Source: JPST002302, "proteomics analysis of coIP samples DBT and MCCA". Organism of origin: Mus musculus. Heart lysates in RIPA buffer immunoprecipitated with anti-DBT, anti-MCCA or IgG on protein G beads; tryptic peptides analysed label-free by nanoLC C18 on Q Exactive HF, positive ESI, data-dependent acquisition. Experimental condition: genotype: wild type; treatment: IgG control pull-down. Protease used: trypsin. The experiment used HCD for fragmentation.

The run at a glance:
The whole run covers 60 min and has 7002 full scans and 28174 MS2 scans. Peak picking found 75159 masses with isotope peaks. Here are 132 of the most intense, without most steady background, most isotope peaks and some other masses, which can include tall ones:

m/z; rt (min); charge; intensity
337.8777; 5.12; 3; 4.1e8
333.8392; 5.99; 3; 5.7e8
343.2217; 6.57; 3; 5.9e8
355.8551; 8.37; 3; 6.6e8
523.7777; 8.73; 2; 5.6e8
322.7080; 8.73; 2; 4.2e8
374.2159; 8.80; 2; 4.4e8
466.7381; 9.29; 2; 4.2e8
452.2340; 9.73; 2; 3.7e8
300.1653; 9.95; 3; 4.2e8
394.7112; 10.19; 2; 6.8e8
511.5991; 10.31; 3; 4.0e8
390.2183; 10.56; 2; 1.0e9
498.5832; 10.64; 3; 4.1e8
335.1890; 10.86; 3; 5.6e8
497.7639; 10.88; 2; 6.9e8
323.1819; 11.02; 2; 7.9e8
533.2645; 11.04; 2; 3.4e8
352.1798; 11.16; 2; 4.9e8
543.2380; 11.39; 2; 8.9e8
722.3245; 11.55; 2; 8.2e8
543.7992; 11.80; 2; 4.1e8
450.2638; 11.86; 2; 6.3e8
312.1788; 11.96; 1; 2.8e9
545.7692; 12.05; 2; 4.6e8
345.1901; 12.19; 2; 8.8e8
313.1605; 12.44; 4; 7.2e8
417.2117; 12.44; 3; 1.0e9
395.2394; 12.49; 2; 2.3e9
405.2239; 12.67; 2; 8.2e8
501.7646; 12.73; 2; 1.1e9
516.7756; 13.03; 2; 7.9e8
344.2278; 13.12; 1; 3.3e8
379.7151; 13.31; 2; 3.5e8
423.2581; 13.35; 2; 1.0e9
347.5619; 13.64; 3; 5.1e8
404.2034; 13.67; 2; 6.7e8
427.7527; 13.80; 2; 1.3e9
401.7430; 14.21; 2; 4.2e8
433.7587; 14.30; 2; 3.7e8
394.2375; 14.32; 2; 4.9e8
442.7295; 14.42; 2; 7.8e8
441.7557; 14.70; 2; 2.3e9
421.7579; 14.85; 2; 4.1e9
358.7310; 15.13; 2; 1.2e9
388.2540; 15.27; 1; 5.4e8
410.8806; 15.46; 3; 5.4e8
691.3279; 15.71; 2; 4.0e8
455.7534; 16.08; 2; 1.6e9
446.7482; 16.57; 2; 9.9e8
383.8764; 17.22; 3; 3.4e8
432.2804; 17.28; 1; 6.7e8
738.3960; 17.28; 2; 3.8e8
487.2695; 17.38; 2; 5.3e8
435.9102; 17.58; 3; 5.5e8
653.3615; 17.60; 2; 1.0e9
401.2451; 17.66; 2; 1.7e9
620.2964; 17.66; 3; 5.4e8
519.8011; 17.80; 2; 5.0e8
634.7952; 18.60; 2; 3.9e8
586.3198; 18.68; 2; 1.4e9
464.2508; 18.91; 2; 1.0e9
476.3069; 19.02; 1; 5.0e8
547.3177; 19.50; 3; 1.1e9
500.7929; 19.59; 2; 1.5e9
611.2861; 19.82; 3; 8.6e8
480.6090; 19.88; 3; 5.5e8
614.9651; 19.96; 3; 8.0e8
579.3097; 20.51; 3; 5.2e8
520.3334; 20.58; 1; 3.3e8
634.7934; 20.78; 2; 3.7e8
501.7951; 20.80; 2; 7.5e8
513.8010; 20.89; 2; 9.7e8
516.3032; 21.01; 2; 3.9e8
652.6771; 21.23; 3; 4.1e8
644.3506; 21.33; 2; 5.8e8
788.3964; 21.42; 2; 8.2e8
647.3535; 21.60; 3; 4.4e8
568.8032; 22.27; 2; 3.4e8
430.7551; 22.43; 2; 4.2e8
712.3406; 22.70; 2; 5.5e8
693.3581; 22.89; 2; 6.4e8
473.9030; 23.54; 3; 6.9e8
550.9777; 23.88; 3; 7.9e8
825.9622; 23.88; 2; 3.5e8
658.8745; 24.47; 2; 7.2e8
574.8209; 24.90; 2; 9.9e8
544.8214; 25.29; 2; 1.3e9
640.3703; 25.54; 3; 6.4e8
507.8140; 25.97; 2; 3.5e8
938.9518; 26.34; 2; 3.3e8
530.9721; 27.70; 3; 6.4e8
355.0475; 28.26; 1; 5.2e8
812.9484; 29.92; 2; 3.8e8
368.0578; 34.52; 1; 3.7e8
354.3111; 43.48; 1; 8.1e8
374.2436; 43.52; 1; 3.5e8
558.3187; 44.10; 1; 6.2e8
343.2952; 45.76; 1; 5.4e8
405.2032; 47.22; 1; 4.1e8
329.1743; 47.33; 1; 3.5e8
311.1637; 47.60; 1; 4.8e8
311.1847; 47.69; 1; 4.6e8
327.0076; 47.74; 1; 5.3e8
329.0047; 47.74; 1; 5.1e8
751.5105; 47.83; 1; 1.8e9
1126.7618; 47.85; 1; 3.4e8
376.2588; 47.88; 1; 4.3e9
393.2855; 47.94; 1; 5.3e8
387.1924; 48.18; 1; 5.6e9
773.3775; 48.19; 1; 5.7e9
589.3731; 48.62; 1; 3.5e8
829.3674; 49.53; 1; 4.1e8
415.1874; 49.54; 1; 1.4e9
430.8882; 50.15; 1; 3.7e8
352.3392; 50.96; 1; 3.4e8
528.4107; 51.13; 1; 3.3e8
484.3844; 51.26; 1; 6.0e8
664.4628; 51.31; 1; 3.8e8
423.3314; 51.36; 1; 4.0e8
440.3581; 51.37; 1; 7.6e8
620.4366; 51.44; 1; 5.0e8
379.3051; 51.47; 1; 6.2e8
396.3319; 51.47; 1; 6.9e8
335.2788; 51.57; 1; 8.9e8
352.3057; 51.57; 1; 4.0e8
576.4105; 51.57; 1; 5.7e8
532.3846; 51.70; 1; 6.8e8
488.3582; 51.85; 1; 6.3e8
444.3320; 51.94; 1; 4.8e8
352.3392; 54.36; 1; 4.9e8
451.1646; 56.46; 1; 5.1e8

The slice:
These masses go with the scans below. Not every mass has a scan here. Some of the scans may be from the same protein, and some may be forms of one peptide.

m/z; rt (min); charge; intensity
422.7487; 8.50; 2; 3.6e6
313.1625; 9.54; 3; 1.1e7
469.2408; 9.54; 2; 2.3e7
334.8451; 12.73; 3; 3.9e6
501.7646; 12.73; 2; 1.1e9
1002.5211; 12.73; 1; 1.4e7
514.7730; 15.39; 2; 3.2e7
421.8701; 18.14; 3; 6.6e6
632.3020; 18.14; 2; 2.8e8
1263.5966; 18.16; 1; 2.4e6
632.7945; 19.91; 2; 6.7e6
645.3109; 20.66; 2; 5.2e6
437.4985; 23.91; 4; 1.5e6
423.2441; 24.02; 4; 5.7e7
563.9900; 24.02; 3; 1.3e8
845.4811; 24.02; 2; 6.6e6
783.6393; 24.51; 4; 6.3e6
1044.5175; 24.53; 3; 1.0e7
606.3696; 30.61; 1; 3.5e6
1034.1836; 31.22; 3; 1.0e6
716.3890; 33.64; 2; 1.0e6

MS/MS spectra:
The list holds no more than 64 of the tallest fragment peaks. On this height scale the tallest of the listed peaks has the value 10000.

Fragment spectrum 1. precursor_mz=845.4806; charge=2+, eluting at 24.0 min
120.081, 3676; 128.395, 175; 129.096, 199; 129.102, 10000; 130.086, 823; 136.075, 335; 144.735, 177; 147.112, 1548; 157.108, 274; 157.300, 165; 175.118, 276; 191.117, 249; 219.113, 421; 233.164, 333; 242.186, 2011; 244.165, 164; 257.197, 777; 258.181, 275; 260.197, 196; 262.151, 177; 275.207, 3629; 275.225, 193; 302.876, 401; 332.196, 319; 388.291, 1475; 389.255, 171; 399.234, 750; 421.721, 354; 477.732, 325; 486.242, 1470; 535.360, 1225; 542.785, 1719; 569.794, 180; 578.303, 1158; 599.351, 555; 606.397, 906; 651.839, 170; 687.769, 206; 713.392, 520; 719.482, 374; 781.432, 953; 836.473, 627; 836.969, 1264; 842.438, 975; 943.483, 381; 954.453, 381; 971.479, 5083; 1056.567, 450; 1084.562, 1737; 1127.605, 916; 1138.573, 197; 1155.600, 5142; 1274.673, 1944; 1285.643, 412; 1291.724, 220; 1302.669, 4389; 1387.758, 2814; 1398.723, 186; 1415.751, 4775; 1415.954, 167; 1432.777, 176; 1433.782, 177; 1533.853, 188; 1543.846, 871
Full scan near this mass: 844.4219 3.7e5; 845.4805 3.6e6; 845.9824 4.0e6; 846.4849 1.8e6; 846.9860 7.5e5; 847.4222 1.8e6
Peptide matches: {"RIESLNEEIAFLKK": "99%"}
Peak annotations:
120.081 → imm(F)
129.102 → y1-H2O
130.086 → y1-NH3
147.112 → y1
191.117 → int. AF-CO
219.113 → int. AF
242.186 → int. LK
257.197 → y2-H2O
258.181 → y2-NH3
275.207 → y2
332.196 → int. IAF
388.291 → y3
389.255 → int. FLK
399.234 → b3
421.721 → b7++
477.732 → b8-NH3++
486.242 → b8++
535.360 → y4
542.785 → b9++
569.794 → b10-NH3++
578.303 → b10++
599.351 → b5
606.397 → y5
651.839 → b11++
713.392 → b6
719.482 → y6
836.473 → precursor-H2O++
836.969 → precursor-NH3++
842.438 → b7
943.483 → a8
954.453 → b8-NH3
971.479 → b8
1056.567 → a9
1084.562 → b9
1127.605 → a10
1138.573 → b10-NH3
1155.600 → b10
1274.673 → a11
1285.643 → b11-NH3
1291.724 → y11
1302.669 → b11
1387.758 → a12
1398.723 → b12-NH3
1415.751 → b12
1533.853 → y13
1543.846 → b13

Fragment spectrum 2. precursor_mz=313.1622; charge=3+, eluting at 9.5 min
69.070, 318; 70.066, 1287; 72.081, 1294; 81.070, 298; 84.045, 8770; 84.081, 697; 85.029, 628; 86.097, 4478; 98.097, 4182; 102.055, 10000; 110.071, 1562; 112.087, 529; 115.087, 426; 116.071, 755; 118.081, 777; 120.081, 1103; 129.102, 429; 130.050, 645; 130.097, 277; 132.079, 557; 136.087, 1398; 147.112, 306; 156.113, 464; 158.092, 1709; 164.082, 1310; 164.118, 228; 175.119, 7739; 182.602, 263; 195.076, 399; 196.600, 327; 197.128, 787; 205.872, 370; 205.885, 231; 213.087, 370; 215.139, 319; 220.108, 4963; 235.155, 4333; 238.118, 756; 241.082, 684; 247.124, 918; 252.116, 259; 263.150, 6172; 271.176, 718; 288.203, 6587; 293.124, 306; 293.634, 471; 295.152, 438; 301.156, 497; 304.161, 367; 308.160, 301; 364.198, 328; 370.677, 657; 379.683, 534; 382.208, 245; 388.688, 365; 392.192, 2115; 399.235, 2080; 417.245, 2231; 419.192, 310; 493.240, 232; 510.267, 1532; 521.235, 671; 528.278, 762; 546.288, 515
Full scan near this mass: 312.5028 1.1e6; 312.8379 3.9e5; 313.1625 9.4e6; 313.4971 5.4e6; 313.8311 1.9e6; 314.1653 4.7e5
Peptide matches: {"[Delta:H(2)C(2)]-VHEEEIR": "85%", "none of these": "15%"}
Peak annotations:
72.081 → imm(V)
84.045 → imm(E-H2O)
86.097 → imm(L/I)
98.097 → a1
102.055 → imm(E)
110.071 → imm(H)
112.087 → imm(R-NH3)
132.079 → b2++
158.092 → y1-NH3
175.119 → y1
196.600 → b3++
235.155 → a2
252.116 → b4-H2O++
263.150 → b2
271.176 → y2-NH3
288.203 → y2
364.198 → a3
392.192 → b3
399.235 → y3-H2O
417.245 → y3
493.240 → a4
521.235 → b4
528.278 → y4-H2O
546.288 → y4

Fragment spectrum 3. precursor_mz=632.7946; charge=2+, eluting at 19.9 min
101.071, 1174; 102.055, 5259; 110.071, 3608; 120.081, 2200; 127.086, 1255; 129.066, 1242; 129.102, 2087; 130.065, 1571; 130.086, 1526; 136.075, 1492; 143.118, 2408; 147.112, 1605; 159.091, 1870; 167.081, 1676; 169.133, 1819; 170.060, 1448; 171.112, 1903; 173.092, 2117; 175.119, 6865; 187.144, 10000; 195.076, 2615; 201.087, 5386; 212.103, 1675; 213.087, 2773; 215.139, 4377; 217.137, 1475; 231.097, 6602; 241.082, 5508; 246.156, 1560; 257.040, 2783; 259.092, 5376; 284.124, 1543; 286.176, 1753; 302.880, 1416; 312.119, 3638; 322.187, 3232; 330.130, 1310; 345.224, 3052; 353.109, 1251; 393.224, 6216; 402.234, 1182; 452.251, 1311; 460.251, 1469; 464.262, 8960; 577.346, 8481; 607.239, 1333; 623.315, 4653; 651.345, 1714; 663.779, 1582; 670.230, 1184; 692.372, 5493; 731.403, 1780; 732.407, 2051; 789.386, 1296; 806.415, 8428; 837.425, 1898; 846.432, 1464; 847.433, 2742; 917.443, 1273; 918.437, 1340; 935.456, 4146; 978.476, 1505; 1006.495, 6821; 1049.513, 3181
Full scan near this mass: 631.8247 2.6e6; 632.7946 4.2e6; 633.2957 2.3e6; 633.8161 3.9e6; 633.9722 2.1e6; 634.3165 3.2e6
Peptide matches: {"EEAENN[Deamidated]LAAFR": "99%"}
Peak annotations:
102.055 → a1
120.081 → imm(F)
173.092 → int. EA-CO
175.119 → y1
201.087 → int. EA
231.097 → a2
241.082 → b2-H2O
259.092 → b2
312.119 → b3-H2O
322.187 → y2
330.130 → b3
393.224 → y3
464.262 → y4
577.346 → y5
670.230 → b6-H2O
692.372 → y6
789.386 → y7-NH3
806.415 → y7
917.443 → y8-H2O
918.437 → y8-NH3
935.456 → y8
1006.495 → y9

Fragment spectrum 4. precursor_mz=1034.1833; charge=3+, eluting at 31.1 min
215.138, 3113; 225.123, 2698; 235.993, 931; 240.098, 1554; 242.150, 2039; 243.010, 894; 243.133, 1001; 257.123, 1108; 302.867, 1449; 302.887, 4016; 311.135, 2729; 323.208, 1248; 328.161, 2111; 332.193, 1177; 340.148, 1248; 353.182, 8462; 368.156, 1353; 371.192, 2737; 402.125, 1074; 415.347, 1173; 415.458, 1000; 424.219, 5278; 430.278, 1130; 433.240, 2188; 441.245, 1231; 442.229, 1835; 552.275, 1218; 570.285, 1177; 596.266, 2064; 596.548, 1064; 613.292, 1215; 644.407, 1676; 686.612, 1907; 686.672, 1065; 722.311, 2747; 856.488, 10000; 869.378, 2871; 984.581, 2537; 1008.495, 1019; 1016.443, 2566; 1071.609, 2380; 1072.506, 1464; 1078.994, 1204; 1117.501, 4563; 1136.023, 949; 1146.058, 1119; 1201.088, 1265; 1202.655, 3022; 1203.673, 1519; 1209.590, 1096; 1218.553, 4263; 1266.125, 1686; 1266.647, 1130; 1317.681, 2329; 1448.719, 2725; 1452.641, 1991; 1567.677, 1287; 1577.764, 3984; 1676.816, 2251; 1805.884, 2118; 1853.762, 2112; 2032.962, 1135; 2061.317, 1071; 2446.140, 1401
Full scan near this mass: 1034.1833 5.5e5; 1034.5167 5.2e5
Peptide matches: {"ELQAQLQEQQVQ[Deamidated]VEMDMSKPDLTAALR": "40%", "ELQAQLQ[Deamidated]EQQVQVEMDMSKPDLTAALR": "20%", "ELQAQLQEQQ[Deamidated]VQVEMDMSKPDLTAALR": "20%", "ELQAQLQEQ[Deamidated]QVQVEMDMSKPDLTAALR": "15%"}
Positional isomers that this scan does not fully resolve.
Peak annotations, taking the likeliest candidate:
215.138 → a2
225.123 → b2-H2O
242.150 → int. LQ
243.133 → b2
257.123 → int. QQ
328.161 → int. QAQ
353.182 → b3-H2O
371.192 → b3
424.219 → b4-H2O
430.278 → y4
441.245 → int. LQAQ
442.229 → b4
552.275 → b5-H2O
570.285 → b5
644.407 → y6
856.488 → y8
984.581 → y9
1008.495 → y18-NH3++
1071.609 → y10
1202.655 → y11
1209.590 → y21++
1266.125 → y22++
1317.681 → y12
1448.719 → y13
1577.764 → y14
1805.884 → y16

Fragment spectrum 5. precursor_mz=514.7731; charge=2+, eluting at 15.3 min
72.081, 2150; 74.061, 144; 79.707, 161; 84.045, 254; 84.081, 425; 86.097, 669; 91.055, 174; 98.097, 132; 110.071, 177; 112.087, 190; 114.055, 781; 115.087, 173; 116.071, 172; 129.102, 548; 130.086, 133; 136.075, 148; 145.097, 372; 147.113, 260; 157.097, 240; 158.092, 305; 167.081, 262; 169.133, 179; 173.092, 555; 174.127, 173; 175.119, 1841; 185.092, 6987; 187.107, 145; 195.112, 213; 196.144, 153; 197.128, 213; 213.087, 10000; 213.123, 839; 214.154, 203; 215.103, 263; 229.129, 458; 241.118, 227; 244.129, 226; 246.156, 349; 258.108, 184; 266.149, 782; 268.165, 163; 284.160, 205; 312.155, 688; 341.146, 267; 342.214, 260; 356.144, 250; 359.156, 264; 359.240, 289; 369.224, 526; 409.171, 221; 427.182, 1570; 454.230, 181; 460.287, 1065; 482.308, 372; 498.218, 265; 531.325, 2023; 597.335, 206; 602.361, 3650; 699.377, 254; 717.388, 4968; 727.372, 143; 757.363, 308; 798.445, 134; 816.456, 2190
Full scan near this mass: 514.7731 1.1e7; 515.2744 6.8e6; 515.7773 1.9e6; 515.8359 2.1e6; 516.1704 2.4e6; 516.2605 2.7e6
Peptide matches: {"[Delta:H(2)C(2)]-ADVDAATLAR": "85%", "none of these": "15%"}
Peak annotations:
72.081 → imm(V)
74.061 → imm(T)
86.097 → imm(L/I)
112.087 → imm(R-NH3)
145.097 → int. AT-CO
158.092 → y1-NH3
173.092 → int. AT
175.119 → y1
185.092 → a2
187.107 → int. DV-CO
213.087 → b2
215.103 → int. DV
229.129 → y2-NH3
244.129 → int. AAT
246.156 → y2
258.108 → int. DAA
284.160 → a3
312.155 → b3
342.214 → y3-NH3
359.156 → int. DAAT
359.240 → y3
409.171 → b4-H2O
427.182 → b4
460.287 → y4
498.218 → b5
531.325 → y5
602.361 → y6
699.377 → y7-H2O
717.388 → y7
798.445 → y8-H2O
816.456 → y8

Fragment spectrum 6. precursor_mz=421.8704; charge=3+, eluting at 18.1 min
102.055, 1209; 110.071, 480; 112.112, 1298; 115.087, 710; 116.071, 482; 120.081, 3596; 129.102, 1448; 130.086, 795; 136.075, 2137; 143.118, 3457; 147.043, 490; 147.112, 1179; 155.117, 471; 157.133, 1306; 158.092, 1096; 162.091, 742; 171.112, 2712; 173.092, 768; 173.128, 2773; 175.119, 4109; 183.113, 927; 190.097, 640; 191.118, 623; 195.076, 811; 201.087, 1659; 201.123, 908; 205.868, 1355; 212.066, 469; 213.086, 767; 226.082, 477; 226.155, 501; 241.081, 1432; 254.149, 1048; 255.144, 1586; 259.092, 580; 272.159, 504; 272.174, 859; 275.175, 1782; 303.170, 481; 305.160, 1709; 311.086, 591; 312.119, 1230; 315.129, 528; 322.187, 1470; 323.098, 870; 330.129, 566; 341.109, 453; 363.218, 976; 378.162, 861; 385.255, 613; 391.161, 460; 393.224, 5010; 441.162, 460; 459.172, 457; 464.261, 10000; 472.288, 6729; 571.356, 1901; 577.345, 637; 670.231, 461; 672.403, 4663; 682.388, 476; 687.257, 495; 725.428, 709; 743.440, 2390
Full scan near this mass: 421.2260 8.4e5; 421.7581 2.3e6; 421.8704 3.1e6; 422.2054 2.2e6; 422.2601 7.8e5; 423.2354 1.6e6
Against scan 3, this peptide measures about 0.99 Da lighter. The peaks in common include that scan's b2, b3, y1, y2, y3, y4 and y5.
Peptide matches: {"EEAENNLAAFR": "99%"}
Peak annotations:
102.055 → a1
120.081 → imm(F)
158.092 → y1-NH3
175.119 → y1
241.081 → b2-H2O
259.092 → b2
305.160 → y2-NH3
312.119 → b3-H2O
315.129 → int. AEN
322.187 → y2
330.129 → b3
393.224 → y3
441.162 → b4-H2O
459.172 → b4
464.261 → y4
577.345 → y5
670.231 → b6-NH3
687.257 → b6

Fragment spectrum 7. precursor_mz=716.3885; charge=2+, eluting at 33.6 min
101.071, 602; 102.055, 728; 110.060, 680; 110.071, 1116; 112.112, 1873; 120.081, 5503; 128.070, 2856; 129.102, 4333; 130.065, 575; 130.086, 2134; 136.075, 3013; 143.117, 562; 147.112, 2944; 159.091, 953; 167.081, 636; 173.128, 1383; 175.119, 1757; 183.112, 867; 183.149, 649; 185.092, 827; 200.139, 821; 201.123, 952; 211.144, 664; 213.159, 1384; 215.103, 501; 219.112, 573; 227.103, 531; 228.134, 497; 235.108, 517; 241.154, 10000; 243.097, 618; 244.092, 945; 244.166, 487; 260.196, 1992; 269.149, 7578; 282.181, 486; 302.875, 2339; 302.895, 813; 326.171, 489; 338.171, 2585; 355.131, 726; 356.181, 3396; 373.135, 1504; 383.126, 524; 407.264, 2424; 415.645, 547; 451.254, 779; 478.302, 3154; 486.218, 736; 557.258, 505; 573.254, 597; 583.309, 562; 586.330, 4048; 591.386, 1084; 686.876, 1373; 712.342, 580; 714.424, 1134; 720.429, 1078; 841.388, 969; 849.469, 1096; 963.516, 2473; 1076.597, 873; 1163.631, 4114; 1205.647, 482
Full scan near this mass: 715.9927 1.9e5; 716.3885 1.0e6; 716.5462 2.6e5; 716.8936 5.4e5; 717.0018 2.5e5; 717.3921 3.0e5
Peptide matches: {"[Delta:H(2)C(2)]-IESLNEEIAFLK": "80%", "none of these": "20%"}
Peak annotations:
102.055 → imm(E)
112.112 → a1
120.081 → imm(F)
129.102 → y1-H2O
130.086 → y1-NH3
147.112 → y1
173.128 → int. SL-CO
183.112 → int. SL-H2O
200.139 → int. LN-CO
201.123 → int. SL
219.112 → int. AF
228.134 → int. LN
241.154 → a2
244.092 → int. NE
260.196 → y2
269.149 → b2
338.171 → b3-H2O
356.181 → b3
373.135 → int. NEE
407.264 → y3
451.254 → b4-H2O
478.302 → y4
486.218 → int. LNEE
583.309 → b5
591.386 → y5
720.429 → y6
841.388 → b7
849.469 → y7
963.516 → y8
1076.597 → y9
1163.631 → y10

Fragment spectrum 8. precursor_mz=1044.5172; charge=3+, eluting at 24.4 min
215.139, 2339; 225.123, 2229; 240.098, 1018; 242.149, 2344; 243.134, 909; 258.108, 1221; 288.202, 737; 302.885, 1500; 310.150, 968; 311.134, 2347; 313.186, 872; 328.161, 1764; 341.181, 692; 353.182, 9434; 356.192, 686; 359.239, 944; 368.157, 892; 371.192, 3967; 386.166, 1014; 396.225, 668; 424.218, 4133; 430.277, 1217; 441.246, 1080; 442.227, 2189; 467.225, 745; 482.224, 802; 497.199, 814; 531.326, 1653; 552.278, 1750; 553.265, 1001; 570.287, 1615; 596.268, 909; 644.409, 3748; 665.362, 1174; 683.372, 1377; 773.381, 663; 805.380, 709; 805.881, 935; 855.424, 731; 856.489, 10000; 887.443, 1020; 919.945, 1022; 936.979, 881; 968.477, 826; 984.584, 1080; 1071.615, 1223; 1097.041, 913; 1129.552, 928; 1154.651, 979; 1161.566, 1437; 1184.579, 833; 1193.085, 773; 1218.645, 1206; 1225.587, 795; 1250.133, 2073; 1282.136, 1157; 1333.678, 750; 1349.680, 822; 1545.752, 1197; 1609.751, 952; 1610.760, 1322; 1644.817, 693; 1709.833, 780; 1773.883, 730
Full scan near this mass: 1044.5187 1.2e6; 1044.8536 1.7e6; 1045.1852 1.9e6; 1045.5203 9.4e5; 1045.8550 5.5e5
Peptide matches: {"ELQAQLQEQQVQVEM[Oxidation]DM[Oxidation]SKPDLTAALR": "99%"}
Peak annotations:
215.139 → a2
225.123 → b2-H2O
240.098 → int. QE-H2O
242.149 → int. LQ
243.134 → b2
258.108 → int. QE
288.202 → y2
313.186 → int. LQA
328.161 → int. QAQ
341.181 → int. KPD
353.182 → b3-H2O
356.192 → int. QQV
359.239 → y3
368.157 → int. QEQ-H2O
371.192 → b3
386.166 → int. QEQ
424.218 → b4-H2O
430.277 → y4
441.246 → int. LQAQ
442.227 → b4
531.326 → y5
552.278 → b5-H2O
553.265 → b5-NH3
570.287 → b5
644.409 → y6
665.362 → b6-H2O
683.372 → b6
773.381 → y14-CH4SO++
805.380 → y14++
805.881 → y14++ M+1
856.489 → y8
968.477 → y17++
984.584 → y9
1071.615 → y10
1154.651 → y11-CH4SO
1218.645 → y11
1333.678 → y12
1545.752 → y14-CH4SO
1609.751 → y14
1610.760 → y14 M+1
1644.817 → y15-CH4SO

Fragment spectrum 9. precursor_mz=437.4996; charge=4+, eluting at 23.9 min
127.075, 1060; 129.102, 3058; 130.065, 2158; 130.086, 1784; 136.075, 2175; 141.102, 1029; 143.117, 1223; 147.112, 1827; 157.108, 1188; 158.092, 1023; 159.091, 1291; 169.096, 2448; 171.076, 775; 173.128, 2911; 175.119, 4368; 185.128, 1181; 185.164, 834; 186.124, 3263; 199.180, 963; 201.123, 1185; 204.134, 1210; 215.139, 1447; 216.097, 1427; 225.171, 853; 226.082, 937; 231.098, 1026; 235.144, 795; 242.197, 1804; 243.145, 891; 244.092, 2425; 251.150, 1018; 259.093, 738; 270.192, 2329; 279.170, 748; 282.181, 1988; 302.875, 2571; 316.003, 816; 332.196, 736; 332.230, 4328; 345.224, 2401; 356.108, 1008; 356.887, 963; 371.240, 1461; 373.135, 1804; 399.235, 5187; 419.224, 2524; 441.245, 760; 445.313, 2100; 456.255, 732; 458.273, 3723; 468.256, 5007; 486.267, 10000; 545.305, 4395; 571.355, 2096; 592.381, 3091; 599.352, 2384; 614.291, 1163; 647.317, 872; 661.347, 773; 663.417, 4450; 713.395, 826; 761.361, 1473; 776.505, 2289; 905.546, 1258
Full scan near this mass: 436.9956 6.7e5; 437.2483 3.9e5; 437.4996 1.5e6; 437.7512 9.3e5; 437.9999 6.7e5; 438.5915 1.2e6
Relative to scan 1, this peptide measures about 57.02 Da heavier. Recurring here: scan 1's b3, b5, b6 and y1. Shifted by that mass: scan 1's y2 to 332.230, y3 to 445.313, y4 to 592.381, y5 to 663.417, y6 to 776.505.
Peptide matches: {"RIESLNEEIAFLK[Carbamidomethyl]K": "75%", "none of these": "25%"}
Peak annotations:
129.102 → y1-H2O
130.086 → y1-NH3
147.112 → y1
242.197 → a2
270.192 → b2
332.196 → int. IAF
332.230 → y2
371.240 → a3
373.135 → int. NEE
399.235 → b3
445.313 → y3
458.273 → a4
468.256 → b4-H2O
486.267 → b4
571.355 → a5
592.381 → y4
599.352 → b5
663.417 → y5
713.395 → b6
776.505 → y6
905.546 → y7

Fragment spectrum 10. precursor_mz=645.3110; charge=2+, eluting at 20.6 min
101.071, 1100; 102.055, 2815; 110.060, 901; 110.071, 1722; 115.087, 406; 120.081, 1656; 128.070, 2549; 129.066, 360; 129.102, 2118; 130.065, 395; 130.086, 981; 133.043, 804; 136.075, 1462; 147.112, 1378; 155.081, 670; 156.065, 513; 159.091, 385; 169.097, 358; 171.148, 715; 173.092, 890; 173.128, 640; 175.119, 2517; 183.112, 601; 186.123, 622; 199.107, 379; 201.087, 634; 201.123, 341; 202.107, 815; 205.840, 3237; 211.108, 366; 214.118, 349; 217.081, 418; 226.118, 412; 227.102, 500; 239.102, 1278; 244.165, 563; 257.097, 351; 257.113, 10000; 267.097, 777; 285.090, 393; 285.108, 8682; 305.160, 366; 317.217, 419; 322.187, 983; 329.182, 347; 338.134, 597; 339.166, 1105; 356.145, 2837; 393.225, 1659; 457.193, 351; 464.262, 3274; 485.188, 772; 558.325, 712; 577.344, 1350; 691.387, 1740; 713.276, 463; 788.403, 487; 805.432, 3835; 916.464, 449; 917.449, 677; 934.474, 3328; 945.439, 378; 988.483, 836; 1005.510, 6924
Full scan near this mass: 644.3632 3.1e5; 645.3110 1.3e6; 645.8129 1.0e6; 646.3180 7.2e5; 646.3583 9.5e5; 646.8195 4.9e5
Compared with scan 6, the neutral mass is about 26.02 Da heavier. Shared peaks include that scan's y1, y2, y3, y4 and y5. Moved by the same mass: scan 6's b2 to 285.108, b3 to 356.145, b4 to 485.188, b6 to 713.276.
Peptide matches: {"[Delta:H(2)C(2)]-EEAENNLAAFR": "90%"}
Peak annotations:
102.055 → imm(E)
120.081 → imm(F)
128.070 → a1
156.065 → b1
173.092 → int. EA-CO
175.119 → y1
201.087 → int. EA
257.113 → a2
267.097 → b2-H2O
285.108 → b2
305.160 → y2-NH3
322.187 → y2
338.134 → b3-H2O
356.145 → b3
393.225 → y3
457.193 → a4
464.262 → y4
485.188 → b4
577.344 → y5
691.387 → y6
713.276 → b6
788.403 → y7-NH3
805.432 → y7
916.464 → y8-H2O
917.449 → y8-NH3
934.474 → y8
988.483 → y9-NH3
1005.510 → y9

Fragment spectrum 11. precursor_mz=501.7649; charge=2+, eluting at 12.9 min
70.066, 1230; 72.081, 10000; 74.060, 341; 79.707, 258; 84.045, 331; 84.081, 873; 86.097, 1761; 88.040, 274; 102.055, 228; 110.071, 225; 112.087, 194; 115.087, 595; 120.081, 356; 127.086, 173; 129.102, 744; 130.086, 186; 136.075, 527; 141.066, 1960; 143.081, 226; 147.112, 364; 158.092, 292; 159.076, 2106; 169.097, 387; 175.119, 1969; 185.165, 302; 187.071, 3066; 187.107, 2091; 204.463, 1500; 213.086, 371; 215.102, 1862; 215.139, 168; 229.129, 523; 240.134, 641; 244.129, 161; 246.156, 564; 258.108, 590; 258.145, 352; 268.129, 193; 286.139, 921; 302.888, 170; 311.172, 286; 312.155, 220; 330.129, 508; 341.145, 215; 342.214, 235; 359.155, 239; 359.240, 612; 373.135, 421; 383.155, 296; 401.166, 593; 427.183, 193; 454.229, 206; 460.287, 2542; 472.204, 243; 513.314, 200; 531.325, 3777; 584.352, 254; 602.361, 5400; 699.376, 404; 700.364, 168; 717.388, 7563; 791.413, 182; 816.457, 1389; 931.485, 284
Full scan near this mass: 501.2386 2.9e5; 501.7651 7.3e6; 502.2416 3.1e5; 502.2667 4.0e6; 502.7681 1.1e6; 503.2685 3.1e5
Against scan 5, this peptide measures about 26.02 Da lighter. Recurring here: scan 5's y1, y2, y3, y4, y5, y6, y7 and y8. Moved by the same mass: that scan's b2 to 187.071, b3 to 286.139, b4 to 401.166, b5 to 472.204.
Peptide matches: {"ADVDAATLAR": "99%"}
Peak annotations:
72.081 → imm(V)
74.060 → imm(T)
86.097 → imm(L/I)
88.040 → imm(D)
112.087 → imm(R-NH3)
115.087 → int. AA-CO
143.081 → int. AA
158.092 → y1-NH3
159.076 → a2
175.119 → y1
187.071 → b2
187.107 → int. DV-CO
215.102 → int. DV
215.139 → int. TL
229.129 → y2-NH3
244.129 → int. AAT
246.156 → y2
258.108 → int. DAA
258.145 → a3
268.129 → b3-H2O
286.139 → b3
330.129 → int. DVD
342.214 → y3-NH3
359.155 → int. DAAT
359.240 → y3
383.155 → b4-H2O
401.166 → b4
460.287 → y4
472.204 → b5
513.314 → y5-H2O
531.325 → y5
584.352 → y6-H2O
602.361 → y6
699.376 → y7-H2O
700.364 → y7-NH3
717.388 → y7
816.457 → y8
931.485 → y9

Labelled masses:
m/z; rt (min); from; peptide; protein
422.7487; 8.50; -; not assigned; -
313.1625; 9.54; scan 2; [Delta:H(2)C(2)]-VHEEEIR; Des
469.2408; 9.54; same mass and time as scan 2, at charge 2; [Delta:H(2)C(2)]-VHEEEIR; Des
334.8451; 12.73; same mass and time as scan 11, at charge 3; ADVDAATLAR; Des
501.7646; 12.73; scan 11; ADVDAATLAR; Des
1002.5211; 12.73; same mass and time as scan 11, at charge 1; ADVDAATLAR; Des
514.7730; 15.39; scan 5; [Delta:H(2)C(2)]-ADVDAATLAR; Des
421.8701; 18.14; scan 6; EEAENNLAAFR; Des
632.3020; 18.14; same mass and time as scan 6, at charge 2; EEAENNLAAFR; Des
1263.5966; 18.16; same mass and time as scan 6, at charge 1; EEAENNLAAFR; Des
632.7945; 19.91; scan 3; EEAENN[Deamidated]LAAFR; Des
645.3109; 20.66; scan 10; [Delta:H(2)C(2)]-EEAENNLAAFR; Des
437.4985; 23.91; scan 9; RIESLNEEIAFLK[Carbamidomethyl]K (uncertain); Des, if the peptide is right
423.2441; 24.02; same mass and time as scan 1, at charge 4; RIESLNEEIAFLKK; Des
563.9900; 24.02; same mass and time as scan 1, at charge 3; RIESLNEEIAFLKK; Des
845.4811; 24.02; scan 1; RIESLNEEIAFLKK; Des
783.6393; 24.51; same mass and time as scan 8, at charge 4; ELQAQLQEQQVQVEM[Oxidation]DM[Oxidation]SKPDLTAALR; Des
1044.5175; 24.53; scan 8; ELQAQLQEQQVQVEM[Oxidation]DM[Oxidation]SKPDLTAALR; Des
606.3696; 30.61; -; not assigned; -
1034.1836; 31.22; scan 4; ELQAQLQEQQVQ[Deamidated]VEMDMSKPDLTAALR (site uncertain); Des
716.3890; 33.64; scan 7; [Delta:H(2)C(2)]-IESLNEEIAFLK (uncertain); Des, if the peptide is right

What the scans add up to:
- Scans 1, 2, 3, 4, 5, 6, 8, 10 and 11: 5 peptides of Desmin (Des, P31001). These scans cover residues 201-221 and 227-274 of its 469 residues. Scans 7 and 9 may belong here too.